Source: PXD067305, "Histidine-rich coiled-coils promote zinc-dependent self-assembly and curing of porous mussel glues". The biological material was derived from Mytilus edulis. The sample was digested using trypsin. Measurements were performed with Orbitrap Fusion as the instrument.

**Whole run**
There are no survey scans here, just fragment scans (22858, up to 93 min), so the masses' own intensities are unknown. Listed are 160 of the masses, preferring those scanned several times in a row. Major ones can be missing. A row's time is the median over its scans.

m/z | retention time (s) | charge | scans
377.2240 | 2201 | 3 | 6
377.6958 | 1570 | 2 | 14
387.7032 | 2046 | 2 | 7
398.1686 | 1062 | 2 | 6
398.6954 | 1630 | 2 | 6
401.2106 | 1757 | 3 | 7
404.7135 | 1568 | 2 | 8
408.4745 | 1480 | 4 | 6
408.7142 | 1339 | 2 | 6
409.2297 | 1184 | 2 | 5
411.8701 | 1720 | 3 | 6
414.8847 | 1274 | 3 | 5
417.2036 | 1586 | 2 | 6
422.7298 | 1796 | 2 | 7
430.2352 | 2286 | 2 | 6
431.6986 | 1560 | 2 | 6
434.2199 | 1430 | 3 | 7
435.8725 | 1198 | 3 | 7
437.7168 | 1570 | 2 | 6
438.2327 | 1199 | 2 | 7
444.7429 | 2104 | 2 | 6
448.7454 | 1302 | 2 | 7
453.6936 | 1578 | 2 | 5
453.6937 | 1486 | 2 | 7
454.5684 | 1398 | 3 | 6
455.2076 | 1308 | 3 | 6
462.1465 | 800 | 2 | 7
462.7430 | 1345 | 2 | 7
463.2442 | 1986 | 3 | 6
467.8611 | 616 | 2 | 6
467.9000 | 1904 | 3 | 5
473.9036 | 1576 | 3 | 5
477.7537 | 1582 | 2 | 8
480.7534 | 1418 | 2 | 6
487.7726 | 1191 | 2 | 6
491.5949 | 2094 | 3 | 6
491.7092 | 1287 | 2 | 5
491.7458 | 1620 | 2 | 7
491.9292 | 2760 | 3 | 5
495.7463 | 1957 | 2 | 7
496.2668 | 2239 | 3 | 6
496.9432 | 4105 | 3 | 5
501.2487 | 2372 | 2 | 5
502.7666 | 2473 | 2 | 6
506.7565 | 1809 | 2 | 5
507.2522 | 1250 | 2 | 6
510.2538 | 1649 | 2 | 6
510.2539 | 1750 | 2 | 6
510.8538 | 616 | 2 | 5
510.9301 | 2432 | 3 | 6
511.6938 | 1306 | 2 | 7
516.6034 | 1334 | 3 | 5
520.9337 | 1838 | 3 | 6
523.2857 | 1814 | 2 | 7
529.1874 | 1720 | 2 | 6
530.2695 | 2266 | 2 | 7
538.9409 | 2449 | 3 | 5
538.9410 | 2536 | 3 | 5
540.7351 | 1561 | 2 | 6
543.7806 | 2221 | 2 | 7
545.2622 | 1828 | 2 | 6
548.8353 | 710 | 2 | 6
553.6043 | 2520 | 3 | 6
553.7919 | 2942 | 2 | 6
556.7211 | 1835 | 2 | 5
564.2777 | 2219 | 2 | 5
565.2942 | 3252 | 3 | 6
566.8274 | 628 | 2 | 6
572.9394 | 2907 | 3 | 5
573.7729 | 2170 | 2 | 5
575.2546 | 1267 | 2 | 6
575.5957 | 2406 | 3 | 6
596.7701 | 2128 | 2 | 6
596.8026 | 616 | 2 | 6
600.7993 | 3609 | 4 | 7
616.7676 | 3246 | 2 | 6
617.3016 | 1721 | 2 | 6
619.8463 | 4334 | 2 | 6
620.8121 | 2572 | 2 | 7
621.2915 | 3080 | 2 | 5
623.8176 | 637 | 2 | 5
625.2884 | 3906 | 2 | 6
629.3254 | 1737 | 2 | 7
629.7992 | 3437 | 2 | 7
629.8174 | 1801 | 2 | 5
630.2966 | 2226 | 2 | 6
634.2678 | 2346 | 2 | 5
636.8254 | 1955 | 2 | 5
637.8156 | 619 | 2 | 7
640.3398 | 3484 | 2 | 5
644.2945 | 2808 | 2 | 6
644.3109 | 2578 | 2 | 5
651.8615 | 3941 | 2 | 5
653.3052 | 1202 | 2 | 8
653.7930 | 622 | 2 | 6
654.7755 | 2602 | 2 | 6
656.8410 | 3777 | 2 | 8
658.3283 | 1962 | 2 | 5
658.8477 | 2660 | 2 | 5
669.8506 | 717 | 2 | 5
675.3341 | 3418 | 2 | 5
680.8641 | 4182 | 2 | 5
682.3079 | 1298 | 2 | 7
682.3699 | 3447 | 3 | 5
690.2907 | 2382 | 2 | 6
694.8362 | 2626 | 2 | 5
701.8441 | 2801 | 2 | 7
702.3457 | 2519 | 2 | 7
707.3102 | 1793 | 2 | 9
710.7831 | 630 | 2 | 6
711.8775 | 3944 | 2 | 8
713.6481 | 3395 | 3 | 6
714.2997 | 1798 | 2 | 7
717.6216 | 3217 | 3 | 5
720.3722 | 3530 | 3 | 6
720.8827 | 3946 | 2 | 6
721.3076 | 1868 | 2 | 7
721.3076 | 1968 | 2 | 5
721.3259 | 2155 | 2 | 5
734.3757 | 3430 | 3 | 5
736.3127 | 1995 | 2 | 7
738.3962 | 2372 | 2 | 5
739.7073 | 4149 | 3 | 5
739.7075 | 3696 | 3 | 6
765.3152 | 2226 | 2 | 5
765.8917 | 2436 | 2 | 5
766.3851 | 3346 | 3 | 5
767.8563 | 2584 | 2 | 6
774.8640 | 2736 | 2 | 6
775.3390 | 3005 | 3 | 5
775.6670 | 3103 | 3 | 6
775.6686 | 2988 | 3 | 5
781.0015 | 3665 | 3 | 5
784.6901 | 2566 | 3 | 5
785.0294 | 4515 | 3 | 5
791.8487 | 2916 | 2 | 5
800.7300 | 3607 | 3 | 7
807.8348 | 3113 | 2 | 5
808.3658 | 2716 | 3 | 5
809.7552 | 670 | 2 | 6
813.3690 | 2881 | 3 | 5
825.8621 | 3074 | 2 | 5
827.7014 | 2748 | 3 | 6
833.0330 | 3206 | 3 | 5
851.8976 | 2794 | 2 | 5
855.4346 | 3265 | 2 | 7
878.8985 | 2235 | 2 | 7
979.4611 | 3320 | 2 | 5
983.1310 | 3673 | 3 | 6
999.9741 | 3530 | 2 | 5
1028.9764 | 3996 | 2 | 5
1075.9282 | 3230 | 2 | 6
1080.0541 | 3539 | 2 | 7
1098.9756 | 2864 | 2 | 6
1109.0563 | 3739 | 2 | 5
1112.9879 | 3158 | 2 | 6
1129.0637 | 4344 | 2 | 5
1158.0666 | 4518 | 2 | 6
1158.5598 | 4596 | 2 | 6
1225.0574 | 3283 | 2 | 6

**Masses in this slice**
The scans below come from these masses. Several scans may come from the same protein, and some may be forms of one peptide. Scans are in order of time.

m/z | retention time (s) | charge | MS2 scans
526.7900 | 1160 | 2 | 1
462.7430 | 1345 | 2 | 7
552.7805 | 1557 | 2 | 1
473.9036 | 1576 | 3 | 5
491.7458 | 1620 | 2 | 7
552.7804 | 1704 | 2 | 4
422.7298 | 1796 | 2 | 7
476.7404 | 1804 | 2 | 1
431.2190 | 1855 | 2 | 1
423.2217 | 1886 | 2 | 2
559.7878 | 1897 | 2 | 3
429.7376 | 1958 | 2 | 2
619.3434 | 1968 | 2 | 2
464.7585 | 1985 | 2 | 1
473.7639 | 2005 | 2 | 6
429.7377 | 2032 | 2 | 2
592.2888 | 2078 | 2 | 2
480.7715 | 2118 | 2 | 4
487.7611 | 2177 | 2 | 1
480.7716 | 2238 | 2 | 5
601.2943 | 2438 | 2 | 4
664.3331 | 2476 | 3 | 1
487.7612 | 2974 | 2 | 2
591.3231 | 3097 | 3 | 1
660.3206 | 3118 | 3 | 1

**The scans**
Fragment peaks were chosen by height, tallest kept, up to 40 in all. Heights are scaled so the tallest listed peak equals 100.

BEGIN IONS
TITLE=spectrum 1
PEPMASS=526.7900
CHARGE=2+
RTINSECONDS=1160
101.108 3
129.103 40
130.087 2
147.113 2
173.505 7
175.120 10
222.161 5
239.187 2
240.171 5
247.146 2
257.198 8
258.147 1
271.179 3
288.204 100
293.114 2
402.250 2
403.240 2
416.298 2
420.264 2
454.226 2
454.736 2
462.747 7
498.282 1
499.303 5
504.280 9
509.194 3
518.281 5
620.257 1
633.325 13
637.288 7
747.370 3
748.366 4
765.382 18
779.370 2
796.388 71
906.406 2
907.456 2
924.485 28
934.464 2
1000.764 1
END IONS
Candidates, best first:
1) KKYETDIR - very high, 99%
From: Paramyosin (MEDL_24660, A0A8S3RM96)
Ion assignments: {"101.11": "a_1+", "175.12": "y_1+", "239.19": "b_2-H2O+", "240.17": "b_2-NH3+", "257.20": "b_2+", "271.18": "y_2-NH3+", "288.20": "y_2+", "293.11": "int(YE)", "402.25": "b_3-H2O+", "403.24": "b_3-NH3+", "420.26": "b_3+", "462.75": "y_7++", "504.28": "y_4+", "509.19": "int(YETD)", "518.28": "prec-NH3++", "633.33": "y_5+", "747.37": "b_6-H2O+", "765.38": "b_6+", "796.39": "y_6+", "907.46": "y_7-NH3+", "924.49": "y_7+"}

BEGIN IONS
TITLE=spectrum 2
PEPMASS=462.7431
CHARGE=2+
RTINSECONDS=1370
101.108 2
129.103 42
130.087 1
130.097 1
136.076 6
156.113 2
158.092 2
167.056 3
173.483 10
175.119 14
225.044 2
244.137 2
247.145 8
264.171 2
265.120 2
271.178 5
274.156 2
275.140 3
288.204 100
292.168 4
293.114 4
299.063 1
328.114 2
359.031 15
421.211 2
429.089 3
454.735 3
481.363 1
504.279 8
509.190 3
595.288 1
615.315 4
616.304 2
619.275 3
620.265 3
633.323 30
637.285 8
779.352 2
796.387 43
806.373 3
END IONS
Compared with scan 1, the neutral mass is about 128.09 Da lighter. The peaks in common include that scan's y_1+, y_2+, y_4+, y_5+ and y_6+. Shifted by that mass: that scan's b_3+ to 292.17 (b_2+ here), b_6+ to 637.29 (b_5+ here).
Candidates, best first:
1) KYETDIR - very high, 99%
From: Paramyosin (MEDL_24660, A0A8S3RM96)
Ion assignments: {"101.11": "a_1+", "136.08": "Imm-Y", "158.09": "y_1-NH3+", "175.12": "y_1+", "264.17": "a_2+", "265.12": "int(YE-CO)", "271.18": "y_2-NH3+", "274.16": "b_2-H2O+", "275.14": "b_2-NH3+", "288.20": "y_2+", "292.17": "b_2+", "293.11": "int(YE)", "421.21": "b_3+", "504.28": "y_4+", "509.19": "int(YETD)", "615.32": "y_5-H2O+", "619.28": "b_5-H2O+", "620.27": "b_5-NH3+", "633.32": "y_5+", "637.29": "b_5+", "796.39": "y_6+"}

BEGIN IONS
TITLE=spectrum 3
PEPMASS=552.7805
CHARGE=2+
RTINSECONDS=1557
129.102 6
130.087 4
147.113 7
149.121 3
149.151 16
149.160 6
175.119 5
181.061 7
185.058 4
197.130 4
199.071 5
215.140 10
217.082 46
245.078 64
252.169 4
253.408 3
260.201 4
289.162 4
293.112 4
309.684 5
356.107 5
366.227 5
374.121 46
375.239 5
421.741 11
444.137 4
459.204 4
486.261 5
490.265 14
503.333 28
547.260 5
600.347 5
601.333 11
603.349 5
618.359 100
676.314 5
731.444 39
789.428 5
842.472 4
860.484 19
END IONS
Candidates, best first:
1) DEEIDSIRK - very high, 98%
From: Paramyosin (MEDL_24660, A0A8S3RM96)
Ion assignments: {"129.10": "y_1-H2O+", "130.09": "y_1-NH3+", "147.11": "y_1+", "217.08": "a_2+", "245.08": "b_2+", "252.17": "y_4++", "309.68": "y_5++", "356.11": "b_3-H2O+", "366.23": "y_6++", "374.12": "b_3+", "421.74": "y_7-H2O++", "486.26": "y_8-H2O++", "503.33": "y_4+", "600.35": "y_5-H2O+", "601.33": "y_5-NH3+", "618.36": "y_5+", "731.44": "y_6+", "842.47": "y_7-H2O+", "860.48": "y_7+"}

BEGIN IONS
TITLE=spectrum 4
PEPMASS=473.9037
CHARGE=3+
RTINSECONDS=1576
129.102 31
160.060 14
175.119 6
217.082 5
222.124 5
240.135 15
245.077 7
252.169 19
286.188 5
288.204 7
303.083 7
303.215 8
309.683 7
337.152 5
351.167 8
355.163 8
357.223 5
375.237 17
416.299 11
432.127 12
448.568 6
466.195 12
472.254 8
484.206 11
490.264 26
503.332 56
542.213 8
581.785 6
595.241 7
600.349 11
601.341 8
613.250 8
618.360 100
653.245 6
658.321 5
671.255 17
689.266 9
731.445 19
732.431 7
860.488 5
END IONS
Candidates, best first: unknown

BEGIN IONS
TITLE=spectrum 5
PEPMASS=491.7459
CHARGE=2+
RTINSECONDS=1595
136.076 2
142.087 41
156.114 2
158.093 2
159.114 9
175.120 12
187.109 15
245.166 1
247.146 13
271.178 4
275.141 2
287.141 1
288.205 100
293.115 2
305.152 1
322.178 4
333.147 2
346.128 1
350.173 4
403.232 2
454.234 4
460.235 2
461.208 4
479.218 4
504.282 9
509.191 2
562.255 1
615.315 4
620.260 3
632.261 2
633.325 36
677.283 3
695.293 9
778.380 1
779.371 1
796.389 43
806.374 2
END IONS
Compared with scan 2, this peptide measures about 58.01 Da heavier. Shared peaks include that scan's y_1+, y_2+, y_4+, y_5+ and y_6+. Shifted by that mass: that scan's b_2+ to 350.17, b_3+ to 479.22, b_5+ to 695.29.
Candidates, best first:
1) K[Carboxymethyl]YETDIR - moderate, 75%
From: Paramyosin (MEDL_24660, A0A8S3RM96), if the peptide is right
Ion assignments: {"136.08": "Imm-Y", "158.09": "y_1-NH3+", "159.11": "a_1+", "175.12": "y_1+", "271.18": "y_2-NH3+", "288.21": "y_2+", "293.12": "int(YE)", "322.18": "a_2+", "333.15": "b_2-NH3+", "346.13": "int(ETD)", "350.17": "b_2+", "403.23": "y_3+", "461.21": "b_3-H2O+", "479.22": "b_3+", "504.28": "y_4+", "509.19": "int(YETD)", "562.26": "b_4-H2O+", "615.32": "y_5-H2O+", "633.33": "y_5+", "677.28": "b_5-H2O+", "695.29": "b_5+", "778.38": "y_6-H2O+", "796.39": "y_6+"}

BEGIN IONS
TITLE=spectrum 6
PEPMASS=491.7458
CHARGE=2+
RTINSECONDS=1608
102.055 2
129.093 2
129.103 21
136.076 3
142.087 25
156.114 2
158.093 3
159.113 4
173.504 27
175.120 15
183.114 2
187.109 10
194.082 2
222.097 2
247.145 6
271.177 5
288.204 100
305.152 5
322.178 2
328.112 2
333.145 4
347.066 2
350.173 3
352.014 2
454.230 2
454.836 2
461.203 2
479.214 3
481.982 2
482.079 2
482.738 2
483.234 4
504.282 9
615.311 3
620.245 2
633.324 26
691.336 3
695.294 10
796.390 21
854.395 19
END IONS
Relative to scan 2, this peptide measures about 58.01 Da heavier. The peaks in common include that scan's y_1+, y_2+, y_4+, y_5+ and y_6+. Moved by the same mass: that scan's b_2+ to 350.17, b_3+ to 479.21, b_5+ to 695.29.
Candidates, best first:
1) K[Carboxymethyl]YETDIR - moderate, 70%
From: Paramyosin (MEDL_24660, A0A8S3RM96), if the peptide is right
Ion assignments: {"102.06": "Imm-E", "136.08": "Imm-Y", "158.09": "y_1-NH3+", "159.11": "a_1+", "175.12": "y_1+", "271.18": "y_2-NH3+", "288.20": "y_2+", "322.18": "a_2+", "333.15": "b_2-NH3+", "350.17": "b_2+", "461.20": "b_3-H2O+", "479.21": "b_3+", "482.74": "prec-H2O++", "483.23": "prec-NH3++", "504.28": "y_4+", "615.31": "y_5-H2O+", "633.32": "y_5+", "695.29": "b_5+", "796.39": "y_6+"}

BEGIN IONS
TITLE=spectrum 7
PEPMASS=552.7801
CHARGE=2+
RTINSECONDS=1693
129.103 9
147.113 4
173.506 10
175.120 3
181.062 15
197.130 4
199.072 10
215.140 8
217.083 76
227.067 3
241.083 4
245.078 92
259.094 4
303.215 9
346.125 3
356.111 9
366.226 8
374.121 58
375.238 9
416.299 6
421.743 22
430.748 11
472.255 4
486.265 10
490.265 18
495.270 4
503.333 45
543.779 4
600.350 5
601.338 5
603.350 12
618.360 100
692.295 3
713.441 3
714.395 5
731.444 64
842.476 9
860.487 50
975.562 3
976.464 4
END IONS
The same precursor as scan 3, but 2 min later. The peaks in common include scan 3's b_2+, b_3+, y_1+, y_4+, y_5+, y_6+, y_6++ and y_7+.
Candidates, best first:
1) DEEIDSIRK - very high, 99%
From: Paramyosin (MEDL_24660, A0A8S3RM96)
Ion assignments: {"129.10": "y_1-H2O+", "147.11": "y_1+", "217.08": "a_2+", "227.07": "b_2-H2O+", "241.08": "int(EE-H2O)", "245.08": "b_2+", "259.09": "int(EE)", "303.22": "y_2+", "346.13": "a_3+", "356.11": "b_3-H2O+", "366.23": "y_6++", "374.12": "b_3+", "416.30": "y_3+", "421.74": "y_7-H2O++", "430.75": "y_7++", "472.26": "int(DSIR)", "486.27": "y_8-H2O++", "495.27": "y_8++", "503.33": "y_4+", "543.78": "prec-H2O++", "600.35": "y_5-H2O+", "601.34": "y_5-NH3+", "618.36": "y_5+", "731.44": "y_6+", "842.48": "y_7-H2O+", "860.49": "y_7+"}

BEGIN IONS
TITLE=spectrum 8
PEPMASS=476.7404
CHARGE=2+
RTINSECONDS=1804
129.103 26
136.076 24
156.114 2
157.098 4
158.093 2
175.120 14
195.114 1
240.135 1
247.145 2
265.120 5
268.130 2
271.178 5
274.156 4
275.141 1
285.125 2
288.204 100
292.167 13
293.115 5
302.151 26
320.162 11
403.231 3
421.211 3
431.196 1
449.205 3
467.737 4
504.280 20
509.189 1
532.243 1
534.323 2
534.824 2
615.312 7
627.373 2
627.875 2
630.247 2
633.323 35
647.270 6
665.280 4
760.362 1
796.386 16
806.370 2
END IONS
Relative to scan 2, this peptide measures about 27.99 Da heavier. Recurring here: that scan's y_1+, y_2+, y_4+, y_5+ and y_6+. Shifted by that mass: that scan's b_2+ to 320.16, b_3+ to 449.21, b_5+ to 665.28.
Candidates, best first:
1) [Formyl]-KYETDIR - high, 85%
From: Paramyosin (MEDL_24660, A0A8S3RM96)
Ion assignments: {"129.10": "a_1+", "136.08": "Imm-Y", "157.10": "b_1+", "158.09": "y_1-NH3+", "175.12": "y_1+", "265.12": "int(YE-CO)", "271.18": "y_2-NH3+", "288.20": "y_2+", "292.17": "a_2+", "293.12": "int(YE)", "302.15": "b_2-H2O+", "320.16": "b_2+", "403.23": "y_3+", "421.21": "a_3+", "431.20": "b_3-H2O+", "449.21": "b_3+", "467.74": "prec-H2O++", "504.28": "y_4+", "509.19": "int(YETD)", "532.24": "b_4-H2O+", "615.31": "y_5-H2O+", "633.32": "y_5+", "647.27": "b_5-H2O+", "665.28": "b_5+", "796.39": "y_6+"}

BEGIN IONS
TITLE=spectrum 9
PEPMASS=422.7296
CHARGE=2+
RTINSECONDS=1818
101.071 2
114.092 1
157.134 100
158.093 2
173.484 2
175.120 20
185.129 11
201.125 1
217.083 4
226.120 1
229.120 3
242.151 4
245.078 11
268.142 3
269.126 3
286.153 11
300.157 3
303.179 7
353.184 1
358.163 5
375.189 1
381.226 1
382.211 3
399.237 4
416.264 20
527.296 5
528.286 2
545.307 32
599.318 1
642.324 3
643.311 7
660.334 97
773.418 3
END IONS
Candidates, best first:
1) AIDELQR - very high, 99%
From: Paramyosin (MEDL_24660, A0A8S3RM96)
Ion assignments: {"101.07": "Imm-Q", "157.13": "a_2+", "158.09": "y_1-NH3+", "175.12": "y_1+", "185.13": "b_2+", "201.13": "int(ID-CO)", "217.08": "int(DE-CO)", "229.12": "int(ID)", "242.15": "int(LQ)", "245.08": "int(DE)", "286.15": "y_2-NH3+", "300.16": "b_3+", "303.18": "y_2+", "358.16": "int(IDE)", "399.24": "y_3-NH3+", "416.26": "y_3+", "527.30": "y_4-H2O+", "545.31": "y_4+", "642.32": "y_5-H2O+", "643.31": "y_5-NH3+", "660.33": "y_5+", "773.42": "y_6+"}

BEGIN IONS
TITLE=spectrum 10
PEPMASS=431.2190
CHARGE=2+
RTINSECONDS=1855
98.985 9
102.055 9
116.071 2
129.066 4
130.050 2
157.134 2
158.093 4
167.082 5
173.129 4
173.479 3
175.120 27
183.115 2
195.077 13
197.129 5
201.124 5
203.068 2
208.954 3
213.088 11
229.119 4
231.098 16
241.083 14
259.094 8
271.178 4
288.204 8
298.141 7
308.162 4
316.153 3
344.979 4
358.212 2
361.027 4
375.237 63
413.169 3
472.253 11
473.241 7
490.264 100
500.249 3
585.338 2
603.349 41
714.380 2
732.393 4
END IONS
Candidates, best first:
1) EEIDSIR - very high, 99%
From: Paramyosin (MEDL_24660, A0A8S3RM96)
Ion assignments: {"102.06": "a_1+", "158.09": "y_1-NH3+", "173.13": "int(SI-CO)", "175.12": "y_1+", "183.12": "int(SI-H2O)", "201.12": "int(SI)", "203.07": "int(DS)", "229.12": "int(ID)", "231.10": "a_2+", "241.08": "b_2-H2O+", "259.09": "b_2+", "271.18": "y_2-NH3+", "288.20": "y_2+", "298.14": "int(IDS-H2O)", "316.15": "int(IDS)", "358.21": "y_3-NH3+", "375.24": "y_3+", "472.25": "y_4-H2O+", "473.24": "y_4-NH3+", "490.26": "y_4+", "585.34": "y_5-H2O+", "603.35": "y_5+", "714.38": "y_6-H2O+", "732.39": "y_6+"}

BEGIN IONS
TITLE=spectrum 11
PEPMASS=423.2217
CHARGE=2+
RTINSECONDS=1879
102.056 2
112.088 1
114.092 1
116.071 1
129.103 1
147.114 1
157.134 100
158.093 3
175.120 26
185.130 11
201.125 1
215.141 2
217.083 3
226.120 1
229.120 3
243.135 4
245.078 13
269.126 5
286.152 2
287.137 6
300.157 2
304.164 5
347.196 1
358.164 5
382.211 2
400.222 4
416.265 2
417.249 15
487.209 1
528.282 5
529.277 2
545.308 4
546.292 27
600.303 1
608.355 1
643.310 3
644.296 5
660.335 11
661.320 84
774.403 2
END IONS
Against scan 9, this peptide measures about 0.98 Da heavier. Shared peaks include that scan's b_2+, b_3+ and y_1+. Shifted by that mass: that scan's y_2+ to 304.16, y_3+ to 417.25, y_4+ to 546.29, y_5+ to 661.32, y_6+ to 774.40.
Candidates, best first:
1) AIDELQ[Deamidated]R - very high, 99%
From: Paramyosin (MEDL_24660, A0A8S3RM96)
Ion assignments: {"102.06": "Imm-E", "112.09": "Imm-R-NH3", "157.13": "a_2+", "158.09": "y_1-NH3+", "175.12": "y_1+", "185.13": "b_2+", "201.13": "int(ID-CO)", "215.14": "int(EL-CO)", "217.08": "int(DE-CO)", "229.12": "int(ID)", "243.14": "int(EL)", "245.08": "int(DE)", "286.15": "y_2-H2O+", "287.14": "y_2-NH3+", "300.16": "b_3+", "304.16": "y_2+", "358.16": "int(IDE)", "400.22": "y_3-NH3+", "417.25": "y_3+", "487.21": "int(DELQ[Deamidated])", "528.28": "y_4-H2O+", "546.29": "y_4+", "643.31": "y_5-H2O+", "644.30": "y_5-NH3+", "661.32": "y_5+", "774.40": "y_6+"}

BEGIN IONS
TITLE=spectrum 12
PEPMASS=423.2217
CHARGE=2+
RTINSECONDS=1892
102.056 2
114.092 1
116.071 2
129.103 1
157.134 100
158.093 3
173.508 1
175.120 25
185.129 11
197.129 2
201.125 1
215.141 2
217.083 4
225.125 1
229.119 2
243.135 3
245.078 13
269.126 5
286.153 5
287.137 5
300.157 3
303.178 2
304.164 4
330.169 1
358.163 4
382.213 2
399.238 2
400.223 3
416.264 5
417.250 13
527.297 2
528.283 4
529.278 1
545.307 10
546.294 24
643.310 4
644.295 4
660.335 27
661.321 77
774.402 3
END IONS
The same precursor as scan 11 and at about the same time. The peaks in common include scan 11's b_2+, b_3+, y_1+, y_2+, y_3+, y_4+, y_5+ and y_6+.
Candidates, best first:
1) AIDELQ[Deamidated]R - very high, 98%
From: Paramyosin (MEDL_24660, A0A8S3RM96)
Ion assignments: {"102.06": "Imm-E", "157.13": "a_2+", "158.09": "y_1-NH3+", "175.12": "y_1+", "185.13": "b_2+", "201.13": "int(ID-CO)", "215.14": "int(EL-CO)", "217.08": "int(DE-CO)", "225.13": "int(EL-H2O)", "229.12": "int(ID)", "243.14": "int(EL)", "245.08": "int(DE)", "286.15": "y_2-H2O+", "287.14": "y_2-NH3+", "300.16": "b_3+", "304.16": "y_2+", "358.16": "int(IDE)", "399.24": "y_3-H2O+", "400.22": "y_3-NH3+", "417.25": "y_3+", "528.28": "y_4-H2O+", "546.29": "y_4+", "643.31": "y_5-H2O+", "644.30": "y_5-NH3+", "661.32": "y_5+", "774.40": "y_6+"}

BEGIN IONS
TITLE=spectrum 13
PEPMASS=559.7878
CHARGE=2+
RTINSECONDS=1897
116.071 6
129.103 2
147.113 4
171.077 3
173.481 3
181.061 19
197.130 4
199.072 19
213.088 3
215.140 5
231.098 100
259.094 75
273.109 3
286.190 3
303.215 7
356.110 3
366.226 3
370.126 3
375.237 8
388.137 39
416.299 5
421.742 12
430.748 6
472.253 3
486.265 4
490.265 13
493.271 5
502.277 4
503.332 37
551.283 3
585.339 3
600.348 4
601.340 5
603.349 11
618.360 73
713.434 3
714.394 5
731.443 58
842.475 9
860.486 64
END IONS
Candidates, best first: none found

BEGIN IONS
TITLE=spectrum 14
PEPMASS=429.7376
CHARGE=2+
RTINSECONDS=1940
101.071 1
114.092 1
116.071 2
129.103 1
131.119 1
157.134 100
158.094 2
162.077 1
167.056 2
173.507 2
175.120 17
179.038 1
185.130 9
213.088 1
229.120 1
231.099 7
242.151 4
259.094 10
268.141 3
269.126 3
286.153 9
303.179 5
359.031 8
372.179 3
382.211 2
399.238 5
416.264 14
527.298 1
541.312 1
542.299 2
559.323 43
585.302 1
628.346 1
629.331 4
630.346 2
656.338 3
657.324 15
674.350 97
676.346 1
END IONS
Compared with scan 9, the neutral mass is about 14.02 Da heavier. Shared peaks include scan 9's b_2+, y_1+, y_2+ and y_3+. Moved by the same mass: scan 9's y_4+ to 559.32, y_5+ to 674.35.
Candidates, best first:
1) AIDE[Methyl]LQR - high, 90%
From: Paramyosin (MEDL_24660, A0A8S3RM96)
Ion assignments: {"101.07": "Imm-Q", "157.13": "a_2+", "158.09": "y_1-NH3+", "175.12": "y_1+", "185.13": "b_2+", "229.12": "int(ID)", "231.10": "int(DE[Methyl]-CO)", "242.15": "int(LQ)", "259.09": "int(DE[Methyl])", "286.15": "y_2-NH3+", "303.18": "y_2+", "372.18": "int(IDE[Methyl])", "399.24": "y_3-NH3+", "416.26": "y_3+", "541.31": "y_4-H2O+", "542.30": "y_4-NH3+", "559.32": "y_4+", "656.34": "y_5-H2O+", "657.32": "y_5-NH3+", "674.35": "y_5+"}

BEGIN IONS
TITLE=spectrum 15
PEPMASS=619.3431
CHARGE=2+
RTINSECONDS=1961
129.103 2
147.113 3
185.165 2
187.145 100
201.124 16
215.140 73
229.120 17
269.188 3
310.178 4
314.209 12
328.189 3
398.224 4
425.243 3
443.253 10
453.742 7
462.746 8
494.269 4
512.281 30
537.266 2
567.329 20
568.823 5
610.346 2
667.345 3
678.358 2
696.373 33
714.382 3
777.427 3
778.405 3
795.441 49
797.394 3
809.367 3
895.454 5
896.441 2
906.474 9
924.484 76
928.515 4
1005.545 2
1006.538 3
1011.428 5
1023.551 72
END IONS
Candidates, best first:
1) TLVEVETRYK - very high, 99%
From: Paramyosin (MEDL_24660, A0A8S3RM96)
Ion assignments: {"129.10": "y_1-H2O+", "147.11": "y_1+", "187.15": "a_2+", "201.12": "int(VE-CO)", "215.14": "b_2+", "229.12": "int(VE)", "310.18": "y_2+", "314.21": "b_3+", "328.19": "int(VEV)", "398.22": "y_6++", "425.24": "b_4-H2O+", "443.25": "b_4+", "453.74": "y_7-H2O++", "462.75": "y_7++", "512.28": "y_8++", "567.33": "y_4+", "568.82": "y_9++", "610.35": "prec-H2O++", "678.36": "y_5-H2O+", "696.37": "y_5+", "777.43": "y_6-H2O+", "795.44": "y_6+", "906.47": "y_7-H2O+", "924.48": "y_7+", "928.52": "b_8+", "1005.55": "y_8-H2O+", "1023.55": "y_8+"}

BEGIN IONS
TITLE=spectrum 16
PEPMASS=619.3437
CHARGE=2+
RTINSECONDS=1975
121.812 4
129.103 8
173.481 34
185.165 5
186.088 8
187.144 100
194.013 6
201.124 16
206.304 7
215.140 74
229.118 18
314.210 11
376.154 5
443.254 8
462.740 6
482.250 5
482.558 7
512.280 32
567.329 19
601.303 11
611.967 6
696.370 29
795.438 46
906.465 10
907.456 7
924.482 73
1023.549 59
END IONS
The same precursor as scan 15 and at about the same time. Recurring here: that scan's b_4+, y_4+, y_5+, y_6+, y_7+, y_7++, y_8+ and y_8++.
Candidates, best first:
1) TLVEVETRYK - very high, 99%
From: Paramyosin (MEDL_24660, A0A8S3RM96)
Ion assignments: {"129.10": "y_1-H2O+", "187.14": "a_2+", "201.12": "int(VE-CO)", "215.14": "b_2+", "229.12": "int(VE)", "314.21": "b_3+", "443.25": "b_4+", "462.74": "y_7++", "512.28": "y_8++", "567.33": "y_4+", "696.37": "y_5+", "795.44": "y_6+", "906.47": "y_7-H2O+", "907.46": "y_7-NH3+", "924.48": "y_7+", "1023.55": "y_8+"}

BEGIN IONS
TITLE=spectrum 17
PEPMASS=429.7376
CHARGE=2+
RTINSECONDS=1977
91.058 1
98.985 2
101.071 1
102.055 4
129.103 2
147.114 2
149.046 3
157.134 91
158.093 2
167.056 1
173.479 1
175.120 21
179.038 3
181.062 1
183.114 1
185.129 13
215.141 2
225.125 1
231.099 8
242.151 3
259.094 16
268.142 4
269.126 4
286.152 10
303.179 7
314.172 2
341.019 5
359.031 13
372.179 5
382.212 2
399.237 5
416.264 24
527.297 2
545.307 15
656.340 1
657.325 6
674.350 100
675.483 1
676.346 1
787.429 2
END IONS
Candidates, best first: none found

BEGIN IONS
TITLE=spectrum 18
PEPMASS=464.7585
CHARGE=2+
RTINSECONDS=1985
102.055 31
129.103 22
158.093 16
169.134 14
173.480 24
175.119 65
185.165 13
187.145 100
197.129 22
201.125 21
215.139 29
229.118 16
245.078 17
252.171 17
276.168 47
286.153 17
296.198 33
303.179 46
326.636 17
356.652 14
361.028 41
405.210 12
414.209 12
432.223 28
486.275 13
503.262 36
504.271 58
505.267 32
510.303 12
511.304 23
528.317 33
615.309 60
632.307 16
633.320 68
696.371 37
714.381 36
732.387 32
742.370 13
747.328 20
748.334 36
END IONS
Relative to scan 15, this peptide measures about 309.17 Da lighter. The peaks in common include scan 15's b_2+. Shifted by that mass: that scan's y_7+ to 615.31 (y_5+ here), y_8+ to 714.38 (y_6+ here).
Candidates, best first:
1) TLVE[Dehydrated]VETR - moderate, 65%
2) T[Dehydrated]LVEVETR - very low, 10%
Same sequence; the site is what is uncertain.
From: Paramyosin (MEDL_24660, A0A8S3RM96), if the peptide is right
Ion assignments for the first candidate: {"102.06": "Imm-E", "158.09": "y_1-NH3+", "175.12": "y_1+", "187.15": "a_2+", "197.13": "b_2-H2O+", "201.13": "int(VE-CO)", "215.14": "b_2+", "229.12": "int(VE)", "276.17": "y_2+", "296.20": "b_3-H2O+", "405.21": "y_3+", "615.31": "y_5+", "696.37": "y_6-H2O+", "714.38": "y_6+"}

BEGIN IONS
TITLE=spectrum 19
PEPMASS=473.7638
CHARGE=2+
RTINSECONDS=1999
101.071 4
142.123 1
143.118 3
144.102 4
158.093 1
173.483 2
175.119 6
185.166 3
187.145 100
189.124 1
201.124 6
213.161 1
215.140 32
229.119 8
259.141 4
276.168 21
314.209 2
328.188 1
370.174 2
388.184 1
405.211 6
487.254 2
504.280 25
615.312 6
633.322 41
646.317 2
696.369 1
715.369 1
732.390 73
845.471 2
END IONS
Against scan 15, the neutral mass is about 291.16 Da lighter. Shared peaks include scan 15's b_2+ and b_3+. Shifted by that mass: that scan's y_4+ to 276.17 (y_2+ here), y_5+ to 405.21 (y_3+ here), y_6+ to 504.28 (y_4+ here), y_7+ to 633.32 (y_5+ here), y_8+ to 732.39 (y_6+ here).
Candidates, best first:
1) TLVEVETR - very high, 99%
From: Paramyosin (MEDL_24660, A0A8S3RM96)
Ion assignments: {"158.09": "y_1-NH3+", "175.12": "y_1+", "185.17": "int(LV-CO)", "187.15": "a_2+", "201.12": "int(VE-CO)", "213.16": "int(LV)", "215.14": "b_2+", "229.12": "int(VE)", "259.14": "y_2-NH3+", "276.17": "y_2+", "314.21": "b_3+", "328.19": "int(VEV)", "388.18": "y_3-NH3+", "405.21": "y_3+", "487.25": "y_4-NH3+", "504.28": "y_4+", "615.31": "y_5-H2O+", "633.32": "y_5+", "715.37": "y_6-NH3+", "732.39": "y_6+", "845.47": "y_7+"}

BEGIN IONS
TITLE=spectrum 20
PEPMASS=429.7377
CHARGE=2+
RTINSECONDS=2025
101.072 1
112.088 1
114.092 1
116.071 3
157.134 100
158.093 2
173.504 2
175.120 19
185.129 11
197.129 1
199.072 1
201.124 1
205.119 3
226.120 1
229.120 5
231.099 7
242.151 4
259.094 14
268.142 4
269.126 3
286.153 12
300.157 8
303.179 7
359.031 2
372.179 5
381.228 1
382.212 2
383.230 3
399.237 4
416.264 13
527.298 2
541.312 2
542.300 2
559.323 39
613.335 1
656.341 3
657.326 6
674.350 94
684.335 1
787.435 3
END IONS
The same precursor as scan 14. Shared peaks include scan 14's b_2+, y_1+, y_2+, y_3+, y_4+ and y_5+.
Candidates, best first:
1) AIDE[Methyl]LQR - high, 90%
From: Paramyosin (MEDL_24660, A0A8S3RM96)
Ion assignments: {"101.07": "Imm-Q", "112.09": "Imm-R-NH3", "157.13": "a_2+", "158.09": "y_1-NH3+", "175.12": "y_1+", "185.13": "b_2+", "201.12": "int(ID-CO)", "229.12": "int(ID)", "231.10": "int(DE[Methyl]-CO)", "242.15": "int(LQ)", "259.09": "int(DE[Methyl])", "286.15": "y_2-NH3+", "300.16": "b_3+", "303.18": "y_2+", "372.18": "int(IDE[Methyl])", "399.24": "y_3-NH3+", "416.26": "y_3+", "541.31": "y_4-H2O+", "542.30": "y_4-NH3+", "559.32": "y_4+", "656.34": "y_5-H2O+", "657.33": "y_5-NH3+", "674.35": "y_5+", "787.44": "y_6+"}

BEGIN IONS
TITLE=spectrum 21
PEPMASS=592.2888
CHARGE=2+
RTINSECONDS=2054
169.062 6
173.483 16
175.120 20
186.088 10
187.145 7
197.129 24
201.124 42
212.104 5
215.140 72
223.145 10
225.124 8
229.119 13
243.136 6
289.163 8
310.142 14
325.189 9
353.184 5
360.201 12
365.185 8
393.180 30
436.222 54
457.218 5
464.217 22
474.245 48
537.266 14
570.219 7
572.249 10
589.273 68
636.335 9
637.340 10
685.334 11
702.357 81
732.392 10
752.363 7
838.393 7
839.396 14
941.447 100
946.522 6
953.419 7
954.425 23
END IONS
Candidates, best first:
1) ELE[Dehydrated]GALDNANR - high, 85%
From: Paramyosin (MEDL_24660, A0A8S3RM96)
Ion assignments: {"169.06": "int(E[Dehydrated]G)", "175.12": "y_1+", "186.09": "int(NA)", "201.12": "int(LD-CO)", "215.14": "a_2+", "225.12": "b_2-H2O+", "229.12": "int(LD)", "243.14": "b_2+", "289.16": "y_2+", "353.18": "int(LE[Dehydrated]GA)", "360.20": "y_3+", "393.18": "b_4-H2O+", "457.22": "y_4-NH3+", "464.22": "b_5-H2O+", "474.25": "y_4+", "572.25": "y_5-NH3+", "589.27": "y_5+", "685.33": "y_6-NH3+", "702.36": "y_6+", "941.45": "y_9+"}

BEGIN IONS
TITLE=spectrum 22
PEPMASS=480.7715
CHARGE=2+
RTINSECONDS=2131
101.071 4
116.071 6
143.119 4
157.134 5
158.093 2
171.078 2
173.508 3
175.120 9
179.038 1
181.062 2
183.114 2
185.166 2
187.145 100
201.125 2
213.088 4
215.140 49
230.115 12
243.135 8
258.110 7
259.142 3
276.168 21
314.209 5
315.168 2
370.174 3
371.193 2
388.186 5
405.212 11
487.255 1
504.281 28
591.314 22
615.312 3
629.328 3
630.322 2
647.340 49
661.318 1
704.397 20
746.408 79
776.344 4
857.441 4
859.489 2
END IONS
Against scan 19, the neutral mass is about 14.02 Da heavier. Recurring here: scan 19's b_2+, b_3+, y_1+, y_2+, y_3+ and y_4+. Moved by the same mass: scan 19's y_5+ to 647.34, y_6+ to 746.41, y_7+ to 859.49.
Candidates, best first:
1) TLVE[Methyl]VETR - high, 90%
From: Paramyosin (MEDL_24660, A0A8S3RM96)
Ion assignments: {"158.09": "y_1-NH3+", "175.12": "y_1+", "187.15": "a_2+", "215.14": "b_2+", "243.14": "int(VE[Methyl])", "259.14": "y_2-NH3+", "276.17": "y_2+", "314.21": "b_3+", "315.17": "y_5-H2O++", "388.19": "y_3-NH3+", "405.21": "y_3+", "487.26": "y_4-NH3+", "504.28": "y_4+", "629.33": "y_5-H2O+", "647.34": "y_5+", "746.41": "y_6+", "859.49": "y_7+"}

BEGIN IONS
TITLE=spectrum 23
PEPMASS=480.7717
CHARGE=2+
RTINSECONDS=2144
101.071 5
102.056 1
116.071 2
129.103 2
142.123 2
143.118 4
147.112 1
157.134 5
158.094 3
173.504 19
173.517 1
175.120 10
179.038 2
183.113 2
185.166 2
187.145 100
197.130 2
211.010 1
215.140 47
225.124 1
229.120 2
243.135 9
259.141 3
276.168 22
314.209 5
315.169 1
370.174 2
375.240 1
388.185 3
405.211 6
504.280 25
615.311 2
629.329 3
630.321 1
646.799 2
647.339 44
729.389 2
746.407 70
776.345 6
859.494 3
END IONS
The same precursor as scan 22 and at about the same time. Recurring here: scan 22's b_3+, y_1+, y_2+, y_3+, y_4+, y_5+, y_6+ and y_7+.
Candidates, best first:
1) TLVE[Methyl]VETR - high, 90%
From: Paramyosin (MEDL_24660, A0A8S3RM96)
Ion assignments: {"102.06": "Imm-E", "158.09": "y_1-NH3+", "175.12": "y_1+", "187.15": "a_2+", "197.13": "b_2-H2O+", "215.14": "b_2+", "225.12": "int(VE[Methyl]-H2O)", "229.12": "int(VE)", "243.14": "int(VE[Methyl])", "259.14": "y_2-NH3+", "276.17": "y_2+", "314.21": "b_3+", "315.17": "y_5-H2O++", "388.19": "y_3-NH3+", "405.21": "y_3+", "504.28": "y_4+", "629.33": "y_5-H2O+", "647.34": "y_5+", "746.41": "y_6+", "859.49": "y_7+"}

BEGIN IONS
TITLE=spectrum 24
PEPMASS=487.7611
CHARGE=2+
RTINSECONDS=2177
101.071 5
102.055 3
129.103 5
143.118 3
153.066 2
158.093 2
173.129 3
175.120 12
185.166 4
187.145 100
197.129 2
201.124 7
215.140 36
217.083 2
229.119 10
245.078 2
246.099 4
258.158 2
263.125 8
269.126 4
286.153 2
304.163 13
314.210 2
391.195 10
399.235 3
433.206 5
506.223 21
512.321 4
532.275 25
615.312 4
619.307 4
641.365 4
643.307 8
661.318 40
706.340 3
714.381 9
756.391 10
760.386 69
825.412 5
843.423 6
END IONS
Compared with scan 19, this peptide measures about 27.99 Da heavier. The peaks in common include that scan's b_2+, b_3+ and y_1+. Shifted by that mass: scan 19's y_2+ to 304.16, y_3+ to 433.21, y_4+ to 532.28, y_5+ to 661.32, y_6+ to 760.39.
Candidates, best first:
1) TLVEVET[Formyl]R - high, 90%
From: Paramyosin (MEDL_24660, A0A8S3RM96)
Ion assignments: {"102.06": "Imm-E", "158.09": "y_1-NH3+", "175.12": "y_1+", "187.15": "a_2+", "197.13": "b_2-H2O+", "201.12": "int(VE-CO)", "215.14": "b_2+", "229.12": "int(VE)", "286.15": "y_2-H2O+", "304.16": "y_2+", "314.21": "b_3+", "433.21": "y_3+", "532.28": "y_4+", "643.31": "y_5-H2O+", "661.32": "y_5+", "760.39": "y_6+"}

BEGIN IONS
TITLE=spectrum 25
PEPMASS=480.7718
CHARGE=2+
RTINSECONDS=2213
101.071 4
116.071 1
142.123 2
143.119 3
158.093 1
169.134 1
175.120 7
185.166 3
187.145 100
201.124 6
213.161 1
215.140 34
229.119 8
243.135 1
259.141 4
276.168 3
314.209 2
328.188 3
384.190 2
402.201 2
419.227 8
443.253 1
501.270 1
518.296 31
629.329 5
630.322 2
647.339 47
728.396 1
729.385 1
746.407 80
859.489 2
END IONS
Same precursor as scan 23. A modification may sit on another residue here, which would move the fragments between the two sites. Shared peaks include scan 23's b_2+, b_3+, y_1+, y_2+, y_5+, y_6+ and y_7+.
Candidates, best first:
1) TLVEVE[Methyl]TR - high, 90%
From: Paramyosin (MEDL_24660, A0A8S3RM96)
Ion assignments: {"158.09": "y_1-NH3+", "175.12": "y_1+", "185.17": "int(LV-CO)", "187.15": "a_2+", "201.12": "int(VE-CO)", "213.16": "int(LV)", "215.14": "b_2+", "229.12": "int(VE)", "243.14": "int(VE[Methyl])", "259.14": "y_2-NH3+", "276.17": "y_2+", "314.21": "b_3+", "328.19": "int(VEV)", "402.20": "y_3-NH3+", "419.23": "y_3+", "443.25": "b_4+", "501.27": "y_4-NH3+", "518.30": "y_4+", "629.33": "y_5-H2O+", "647.34": "y_5+", "728.40": "y_6-H2O+", "729.39": "y_6-NH3+", "746.41": "y_6+", "859.49": "y_7+"}

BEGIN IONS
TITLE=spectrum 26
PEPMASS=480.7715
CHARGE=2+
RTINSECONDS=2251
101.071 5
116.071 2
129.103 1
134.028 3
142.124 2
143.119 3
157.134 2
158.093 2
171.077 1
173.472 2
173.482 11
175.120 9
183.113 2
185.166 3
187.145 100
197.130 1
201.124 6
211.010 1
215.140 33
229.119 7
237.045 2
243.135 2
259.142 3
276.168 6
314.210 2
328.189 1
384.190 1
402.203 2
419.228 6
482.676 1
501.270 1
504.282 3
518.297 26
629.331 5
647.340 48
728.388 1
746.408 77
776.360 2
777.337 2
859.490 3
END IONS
The same precursor as scan 22, but 2 min later. A modification may sit on another residue here, which would move the fragments between the two sites. The peaks in common include that scan's b_2+, b_3+, y_1+, y_2+, y_5+, y_6+ and y_7+.
Candidates, best first:
1) TLVEVE[Methyl]TR - high, 90%
From: Paramyosin (MEDL_24660, A0A8S3RM96)
Ion assignments: {"158.09": "y_1-NH3+", "175.12": "y_1+", "187.15": "a_2+", "197.13": "b_2-H2O+", "201.12": "int(VE-CO)", "215.14": "b_2+", "229.12": "int(VE)", "243.14": "int(VE[Methyl])", "259.14": "y_2-NH3+", "276.17": "y_2+", "314.21": "b_3+", "328.19": "int(VEV)", "402.20": "y_3-NH3+", "419.23": "y_3+", "501.27": "y_4-NH3+", "518.30": "y_4+", "629.33": "y_5-H2O+", "647.34": "y_5+", "746.41": "y_6+", "859.49": "y_7+"}

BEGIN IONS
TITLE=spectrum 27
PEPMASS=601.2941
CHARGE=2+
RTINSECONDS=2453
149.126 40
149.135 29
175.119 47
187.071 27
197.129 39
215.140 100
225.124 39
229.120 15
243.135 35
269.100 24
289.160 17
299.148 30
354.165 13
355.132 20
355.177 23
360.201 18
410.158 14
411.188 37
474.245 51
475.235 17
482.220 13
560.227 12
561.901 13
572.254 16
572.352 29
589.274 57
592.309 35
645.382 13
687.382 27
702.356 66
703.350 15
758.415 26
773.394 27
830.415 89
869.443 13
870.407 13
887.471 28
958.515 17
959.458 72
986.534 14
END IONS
Against scan 21, the neutral mass is about 18.01 Da heavier. The peaks in common include that scan's b_2+, y_1+, y_2+, y_3+, y_4+, y_5+ and y_6+. Shifted by that mass: that scan's y_9+ to 959.46.
Candidates, best first:
1) ELEGALDNANR - very high, 99%
From: Paramyosin (MEDL_24660, A0A8S3RM96)
Ion assignments: {"175.12": "y_1+", "187.07": "int(EG)", "215.14": "a_2+", "225.12": "b_2-H2O+", "229.12": "int(LD)", "243.14": "b_2+", "289.16": "y_2+", "354.17": "b_3-H2O+", "360.20": "y_3+", "411.19": "b_4-H2O+", "474.25": "y_4+", "589.27": "y_5+", "702.36": "y_6+", "773.39": "y_7+", "830.42": "y_8+", "959.46": "y_9+"}

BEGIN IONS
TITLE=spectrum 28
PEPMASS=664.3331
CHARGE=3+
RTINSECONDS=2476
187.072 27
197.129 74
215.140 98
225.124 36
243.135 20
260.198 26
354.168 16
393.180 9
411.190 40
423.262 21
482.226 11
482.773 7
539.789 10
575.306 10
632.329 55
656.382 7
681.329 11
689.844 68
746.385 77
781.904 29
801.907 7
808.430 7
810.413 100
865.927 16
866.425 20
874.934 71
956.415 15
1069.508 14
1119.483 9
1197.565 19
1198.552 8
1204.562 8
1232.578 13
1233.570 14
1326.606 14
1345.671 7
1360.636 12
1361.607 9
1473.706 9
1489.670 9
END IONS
Candidates, best first:
1) ELEGALDNANRANAEYLK - very high, 99%
From: Paramyosin (MEDL_24660, A0A8S3RM96)
Ion assignments: {"187.07": "int(EG)", "215.14": "a_2+", "225.12": "b_2-H2O+", "243.14": "b_2+", "260.20": "y_2+", "354.17": "b_3-H2O+", "411.19": "b_4-H2O+", "423.26": "y_3+", "482.23": "b_5-H2O+", "539.79": "y_9++", "575.31": "y_10++", "632.33": "y_11++", "681.33": "y_12-NH3++", "689.84": "y_12++", "746.39": "y_13++", "781.90": "y_14++", "801.91": "y_15-NH3++", "808.43": "y_7+", "810.41": "y_15++", "865.93": "y_16-H2O++", "866.43": "y_16-NH3++", "874.93": "y_16++"}

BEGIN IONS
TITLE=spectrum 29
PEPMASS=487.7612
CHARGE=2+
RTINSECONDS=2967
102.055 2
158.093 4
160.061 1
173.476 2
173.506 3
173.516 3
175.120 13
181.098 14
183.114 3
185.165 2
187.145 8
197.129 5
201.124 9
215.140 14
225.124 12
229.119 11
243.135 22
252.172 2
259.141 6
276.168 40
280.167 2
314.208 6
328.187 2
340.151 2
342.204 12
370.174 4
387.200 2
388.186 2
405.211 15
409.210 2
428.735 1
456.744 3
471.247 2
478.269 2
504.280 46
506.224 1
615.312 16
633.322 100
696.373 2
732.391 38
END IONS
Relative to scan 19, this peptide measures about 27.99 Da heavier. Shared peaks include that scan's y_1+, y_2+, y_3+, y_4+, y_5+ and y_6+. Moved by the same mass: scan 19's b_2+ to 243.14, b_3+ to 342.20.
Candidates, best first:
1) [Formyl]-TLVEVETR - moderate, 80%
2) T[Formyl]LVEVETR - very low, 5%
Same sequence; the site is what is uncertain.
From: Paramyosin (MEDL_24660, A0A8S3RM96)
Ion assignments for the first candidate: {"102.06": "a_1+", "158.09": "y_1-NH3+", "175.12": "y_1+", "201.12": "int(VE-CO)", "215.14": "a_2+", "225.12": "b_2-H2O+", "229.12": "int(VE)", "243.14": "b_2+", "259.14": "y_2-NH3+", "276.17": "y_2+", "314.21": "a_3+", "328.19": "int(VEV)", "342.20": "b_3+", "387.20": "y_3-H2O+", "388.19": "y_3-NH3+", "405.21": "y_3+", "471.25": "b_4+", "504.28": "y_4+", "615.31": "y_5-H2O+", "633.32": "y_5+", "732.39": "y_6+"}

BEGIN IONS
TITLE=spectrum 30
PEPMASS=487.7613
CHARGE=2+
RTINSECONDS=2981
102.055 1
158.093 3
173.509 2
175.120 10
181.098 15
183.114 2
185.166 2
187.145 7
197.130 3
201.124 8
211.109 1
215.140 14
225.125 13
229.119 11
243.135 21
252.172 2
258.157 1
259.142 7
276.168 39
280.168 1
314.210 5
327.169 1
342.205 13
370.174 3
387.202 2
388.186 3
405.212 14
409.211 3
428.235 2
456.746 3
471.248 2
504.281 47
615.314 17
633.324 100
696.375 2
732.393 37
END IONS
Against scan 19, the neutral mass is about 28.00 Da heavier. Shared peaks include scan 19's y_1+, y_2+, y_3+, y_4+, y_5+ and y_6+. Moved by the same mass: scan 19's b_2+ to 243.14, b_3+ to 342.21.
Candidates, best first:
1) [Formyl]-TLVEVETR - high, 85%
From: Paramyosin (MEDL_24660, A0A8S3RM96)
Ion assignments: {"102.06": "a_1+", "158.09": "y_1-NH3+", "175.12": "y_1+", "201.12": "int(VE-CO)", "211.11": "int(VE-H2O)", "215.14": "a_2+", "225.13": "b_2-H2O+", "229.12": "int(VE)", "243.14": "b_2+", "258.16": "y_2-H2O+", "259.14": "y_2-NH3+", "276.17": "y_2+", "314.21": "a_3+", "342.21": "b_3+", "387.20": "y_3-H2O+", "388.19": "y_3-NH3+", "405.21": "y_3+", "471.25": "b_4+", "504.28": "y_4+", "615.31": "y_5-H2O+", "633.32": "y_5+", "732.39": "y_6+"}

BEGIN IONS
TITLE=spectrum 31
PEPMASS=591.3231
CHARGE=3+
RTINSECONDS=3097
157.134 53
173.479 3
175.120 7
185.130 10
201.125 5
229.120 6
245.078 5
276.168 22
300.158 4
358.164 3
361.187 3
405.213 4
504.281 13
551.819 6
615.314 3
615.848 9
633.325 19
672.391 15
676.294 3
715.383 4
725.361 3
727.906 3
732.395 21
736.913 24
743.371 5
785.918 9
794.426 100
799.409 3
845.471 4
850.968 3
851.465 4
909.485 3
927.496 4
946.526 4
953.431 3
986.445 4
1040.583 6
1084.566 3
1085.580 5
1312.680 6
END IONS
Relative to scan 19, this peptide measures about 825.43 Da heavier. Shared peaks include that scan's y_1+, y_2+, y_3+, y_4+, y_5+, y_6+ and y_7+. Shifted by that mass: that scan's b_2+ to 1040.58 (b_9+ here).
Candidates, best first:
1) AIDELQRTLVEVETR - very high, 99%
From: Paramyosin (MEDL_24660, A0A8S3RM96)
Ion assignments: {"157.13": "a_2+", "175.12": "y_1+", "185.13": "b_2+", "201.13": "int(ID-CO)", "229.12": "int(ID)", "245.08": "int(DE)", "276.17": "y_2+", "300.16": "b_3+", "358.16": "int(IDE)", "405.21": "y_3+", "504.28": "y_4+", "551.82": "y_9++", "615.31": "y_5-H2O+", "615.85": "y_10++", "633.33": "y_5+", "672.39": "y_11++", "727.91": "y_12-H2O++", "732.40": "y_6+", "736.91": "y_12++", "785.92": "y_13-NH3++", "794.43": "y_13++", "845.47": "y_7+", "850.97": "y_14++", "851.47": "y_14++ iso1", "909.49": "b_8-H2O+", "927.50": "b_8+", "946.53": "y_8+", "1040.58": "b_9+"}

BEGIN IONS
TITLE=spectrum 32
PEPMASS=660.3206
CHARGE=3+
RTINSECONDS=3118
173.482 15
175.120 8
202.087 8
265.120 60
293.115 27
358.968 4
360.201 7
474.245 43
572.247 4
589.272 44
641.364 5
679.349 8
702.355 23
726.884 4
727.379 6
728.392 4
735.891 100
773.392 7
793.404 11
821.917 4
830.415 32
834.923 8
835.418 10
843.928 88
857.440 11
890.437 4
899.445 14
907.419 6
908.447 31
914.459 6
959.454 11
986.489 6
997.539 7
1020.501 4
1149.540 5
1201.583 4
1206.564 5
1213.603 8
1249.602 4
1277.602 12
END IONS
Against scan 27, the neutral mass is about 777.37 Da heavier. Shared peaks include that scan's y_1+, y_3+, y_4+, y_5+, y_6+, y_7+, y_8+ and y_9+. Moved by the same mass: scan 27's b_2+ to 1020.50 (b_8+ here).
Candidates, best first:
1) YETDIRELEGALDNANR - very high, 99%
From: Paramyosin (MEDL_24660, A0A8S3RM96)
Ion assignments: {"175.12": "y_1+", "265.12": "a_2+", "293.12": "b_2+", "360.20": "y_3+", "474.25": "y_4+", "572.25": "y_5-NH3+", "589.27": "y_5+", "679.35": "y_12++", "702.36": "y_6+", "726.88": "y_13-H2O++", "727.38": "y_13-NH3++", "735.89": "y_13++", "773.39": "y_7+", "793.40": "y_14++", "830.42": "y_8+", "834.92": "y_15-H2O++", "835.42": "y_15-NH3++", "843.93": "y_15++", "899.45": "y_16-H2O++", "907.42": "b_7+", "908.45": "y_16++", "959.45": "y_9+", "1020.50": "b_8+", "1149.54": "b_9+", "1201.58": "y_11+", "1206.56": "b_10+", "1277.60": "b_11+"}

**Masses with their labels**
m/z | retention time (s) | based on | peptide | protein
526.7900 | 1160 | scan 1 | KKYETDIR | Paramyosin (A0A8S3RM96)
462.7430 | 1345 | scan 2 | KYETDIR | Paramyosin (A0A8S3RM96)
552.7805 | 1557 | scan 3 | DEEIDSIRK | Paramyosin (A0A8S3RM96)
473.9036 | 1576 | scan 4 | unknown | -
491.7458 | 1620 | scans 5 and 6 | K[Carboxymethyl]YETDIR (uncertain) | Paramyosin (A0A8S3RM96), if the peptide is right
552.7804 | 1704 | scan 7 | DEEIDSIRK | Paramyosin (A0A8S3RM96)
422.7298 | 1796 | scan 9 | AIDELQR | Paramyosin (A0A8S3RM96)
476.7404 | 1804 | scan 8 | [Formyl]-KYETDIR | Paramyosin (A0A8S3RM96)
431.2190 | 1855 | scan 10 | EEIDSIR | Paramyosin (A0A8S3RM96)
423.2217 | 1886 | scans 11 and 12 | AIDELQ[Deamidated]R | Paramyosin (A0A8S3RM96)
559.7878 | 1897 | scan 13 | unknown | -
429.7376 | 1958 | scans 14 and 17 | AIDE[Methyl]LQR | Paramyosin (A0A8S3RM96)
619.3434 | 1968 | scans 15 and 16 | TLVEVETRYK | Paramyosin (A0A8S3RM96)
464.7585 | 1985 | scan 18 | TLVE[Dehydrated]VETR (uncertain) | Paramyosin (A0A8S3RM96), if the peptide is right
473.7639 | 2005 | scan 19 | TLVEVETR | Paramyosin (A0A8S3RM96)
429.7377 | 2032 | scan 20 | AIDE[Methyl]LQR | Paramyosin (A0A8S3RM96)
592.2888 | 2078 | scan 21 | ELE[Dehydrated]GALDNANR | Paramyosin (A0A8S3RM96)
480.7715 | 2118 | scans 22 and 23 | TLVE[Methyl]VETR | Paramyosin (A0A8S3RM96)
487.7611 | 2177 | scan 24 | TLVEVET[Formyl]R | Paramyosin (A0A8S3RM96)
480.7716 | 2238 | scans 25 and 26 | TLVEVE[Methyl]TR | Paramyosin (A0A8S3RM96)
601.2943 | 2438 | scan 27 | ELEGALDNANR | Paramyosin (A0A8S3RM96)
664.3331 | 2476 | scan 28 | ELEGALDNANRANAEYLK | Paramyosin (A0A8S3RM96)
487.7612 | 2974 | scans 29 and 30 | [Formyl]-TLVEVETR | Paramyosin (A0A8S3RM96)
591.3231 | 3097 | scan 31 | AIDELQRTLVEVETR | Paramyosin (A0A8S3RM96)
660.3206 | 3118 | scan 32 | YETDIRELEGALDNANR | Paramyosin (A0A8S3RM96)

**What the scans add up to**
- Scans 1, 2, 3, 7, 8, 9, 10, 11, 12, 14, 15, 16, 19, 20, 21, 22, 23, 24, 25, 26, 27, 28, 29, 30, 31 and 32: 11 peptides of Paramyosin (MEDL_24660, A0A8S3RM96). These scans cover residues 506-514, 519-535 and 543-568 of its 869 residues. Scans 5, 6 and 18 may belong here too.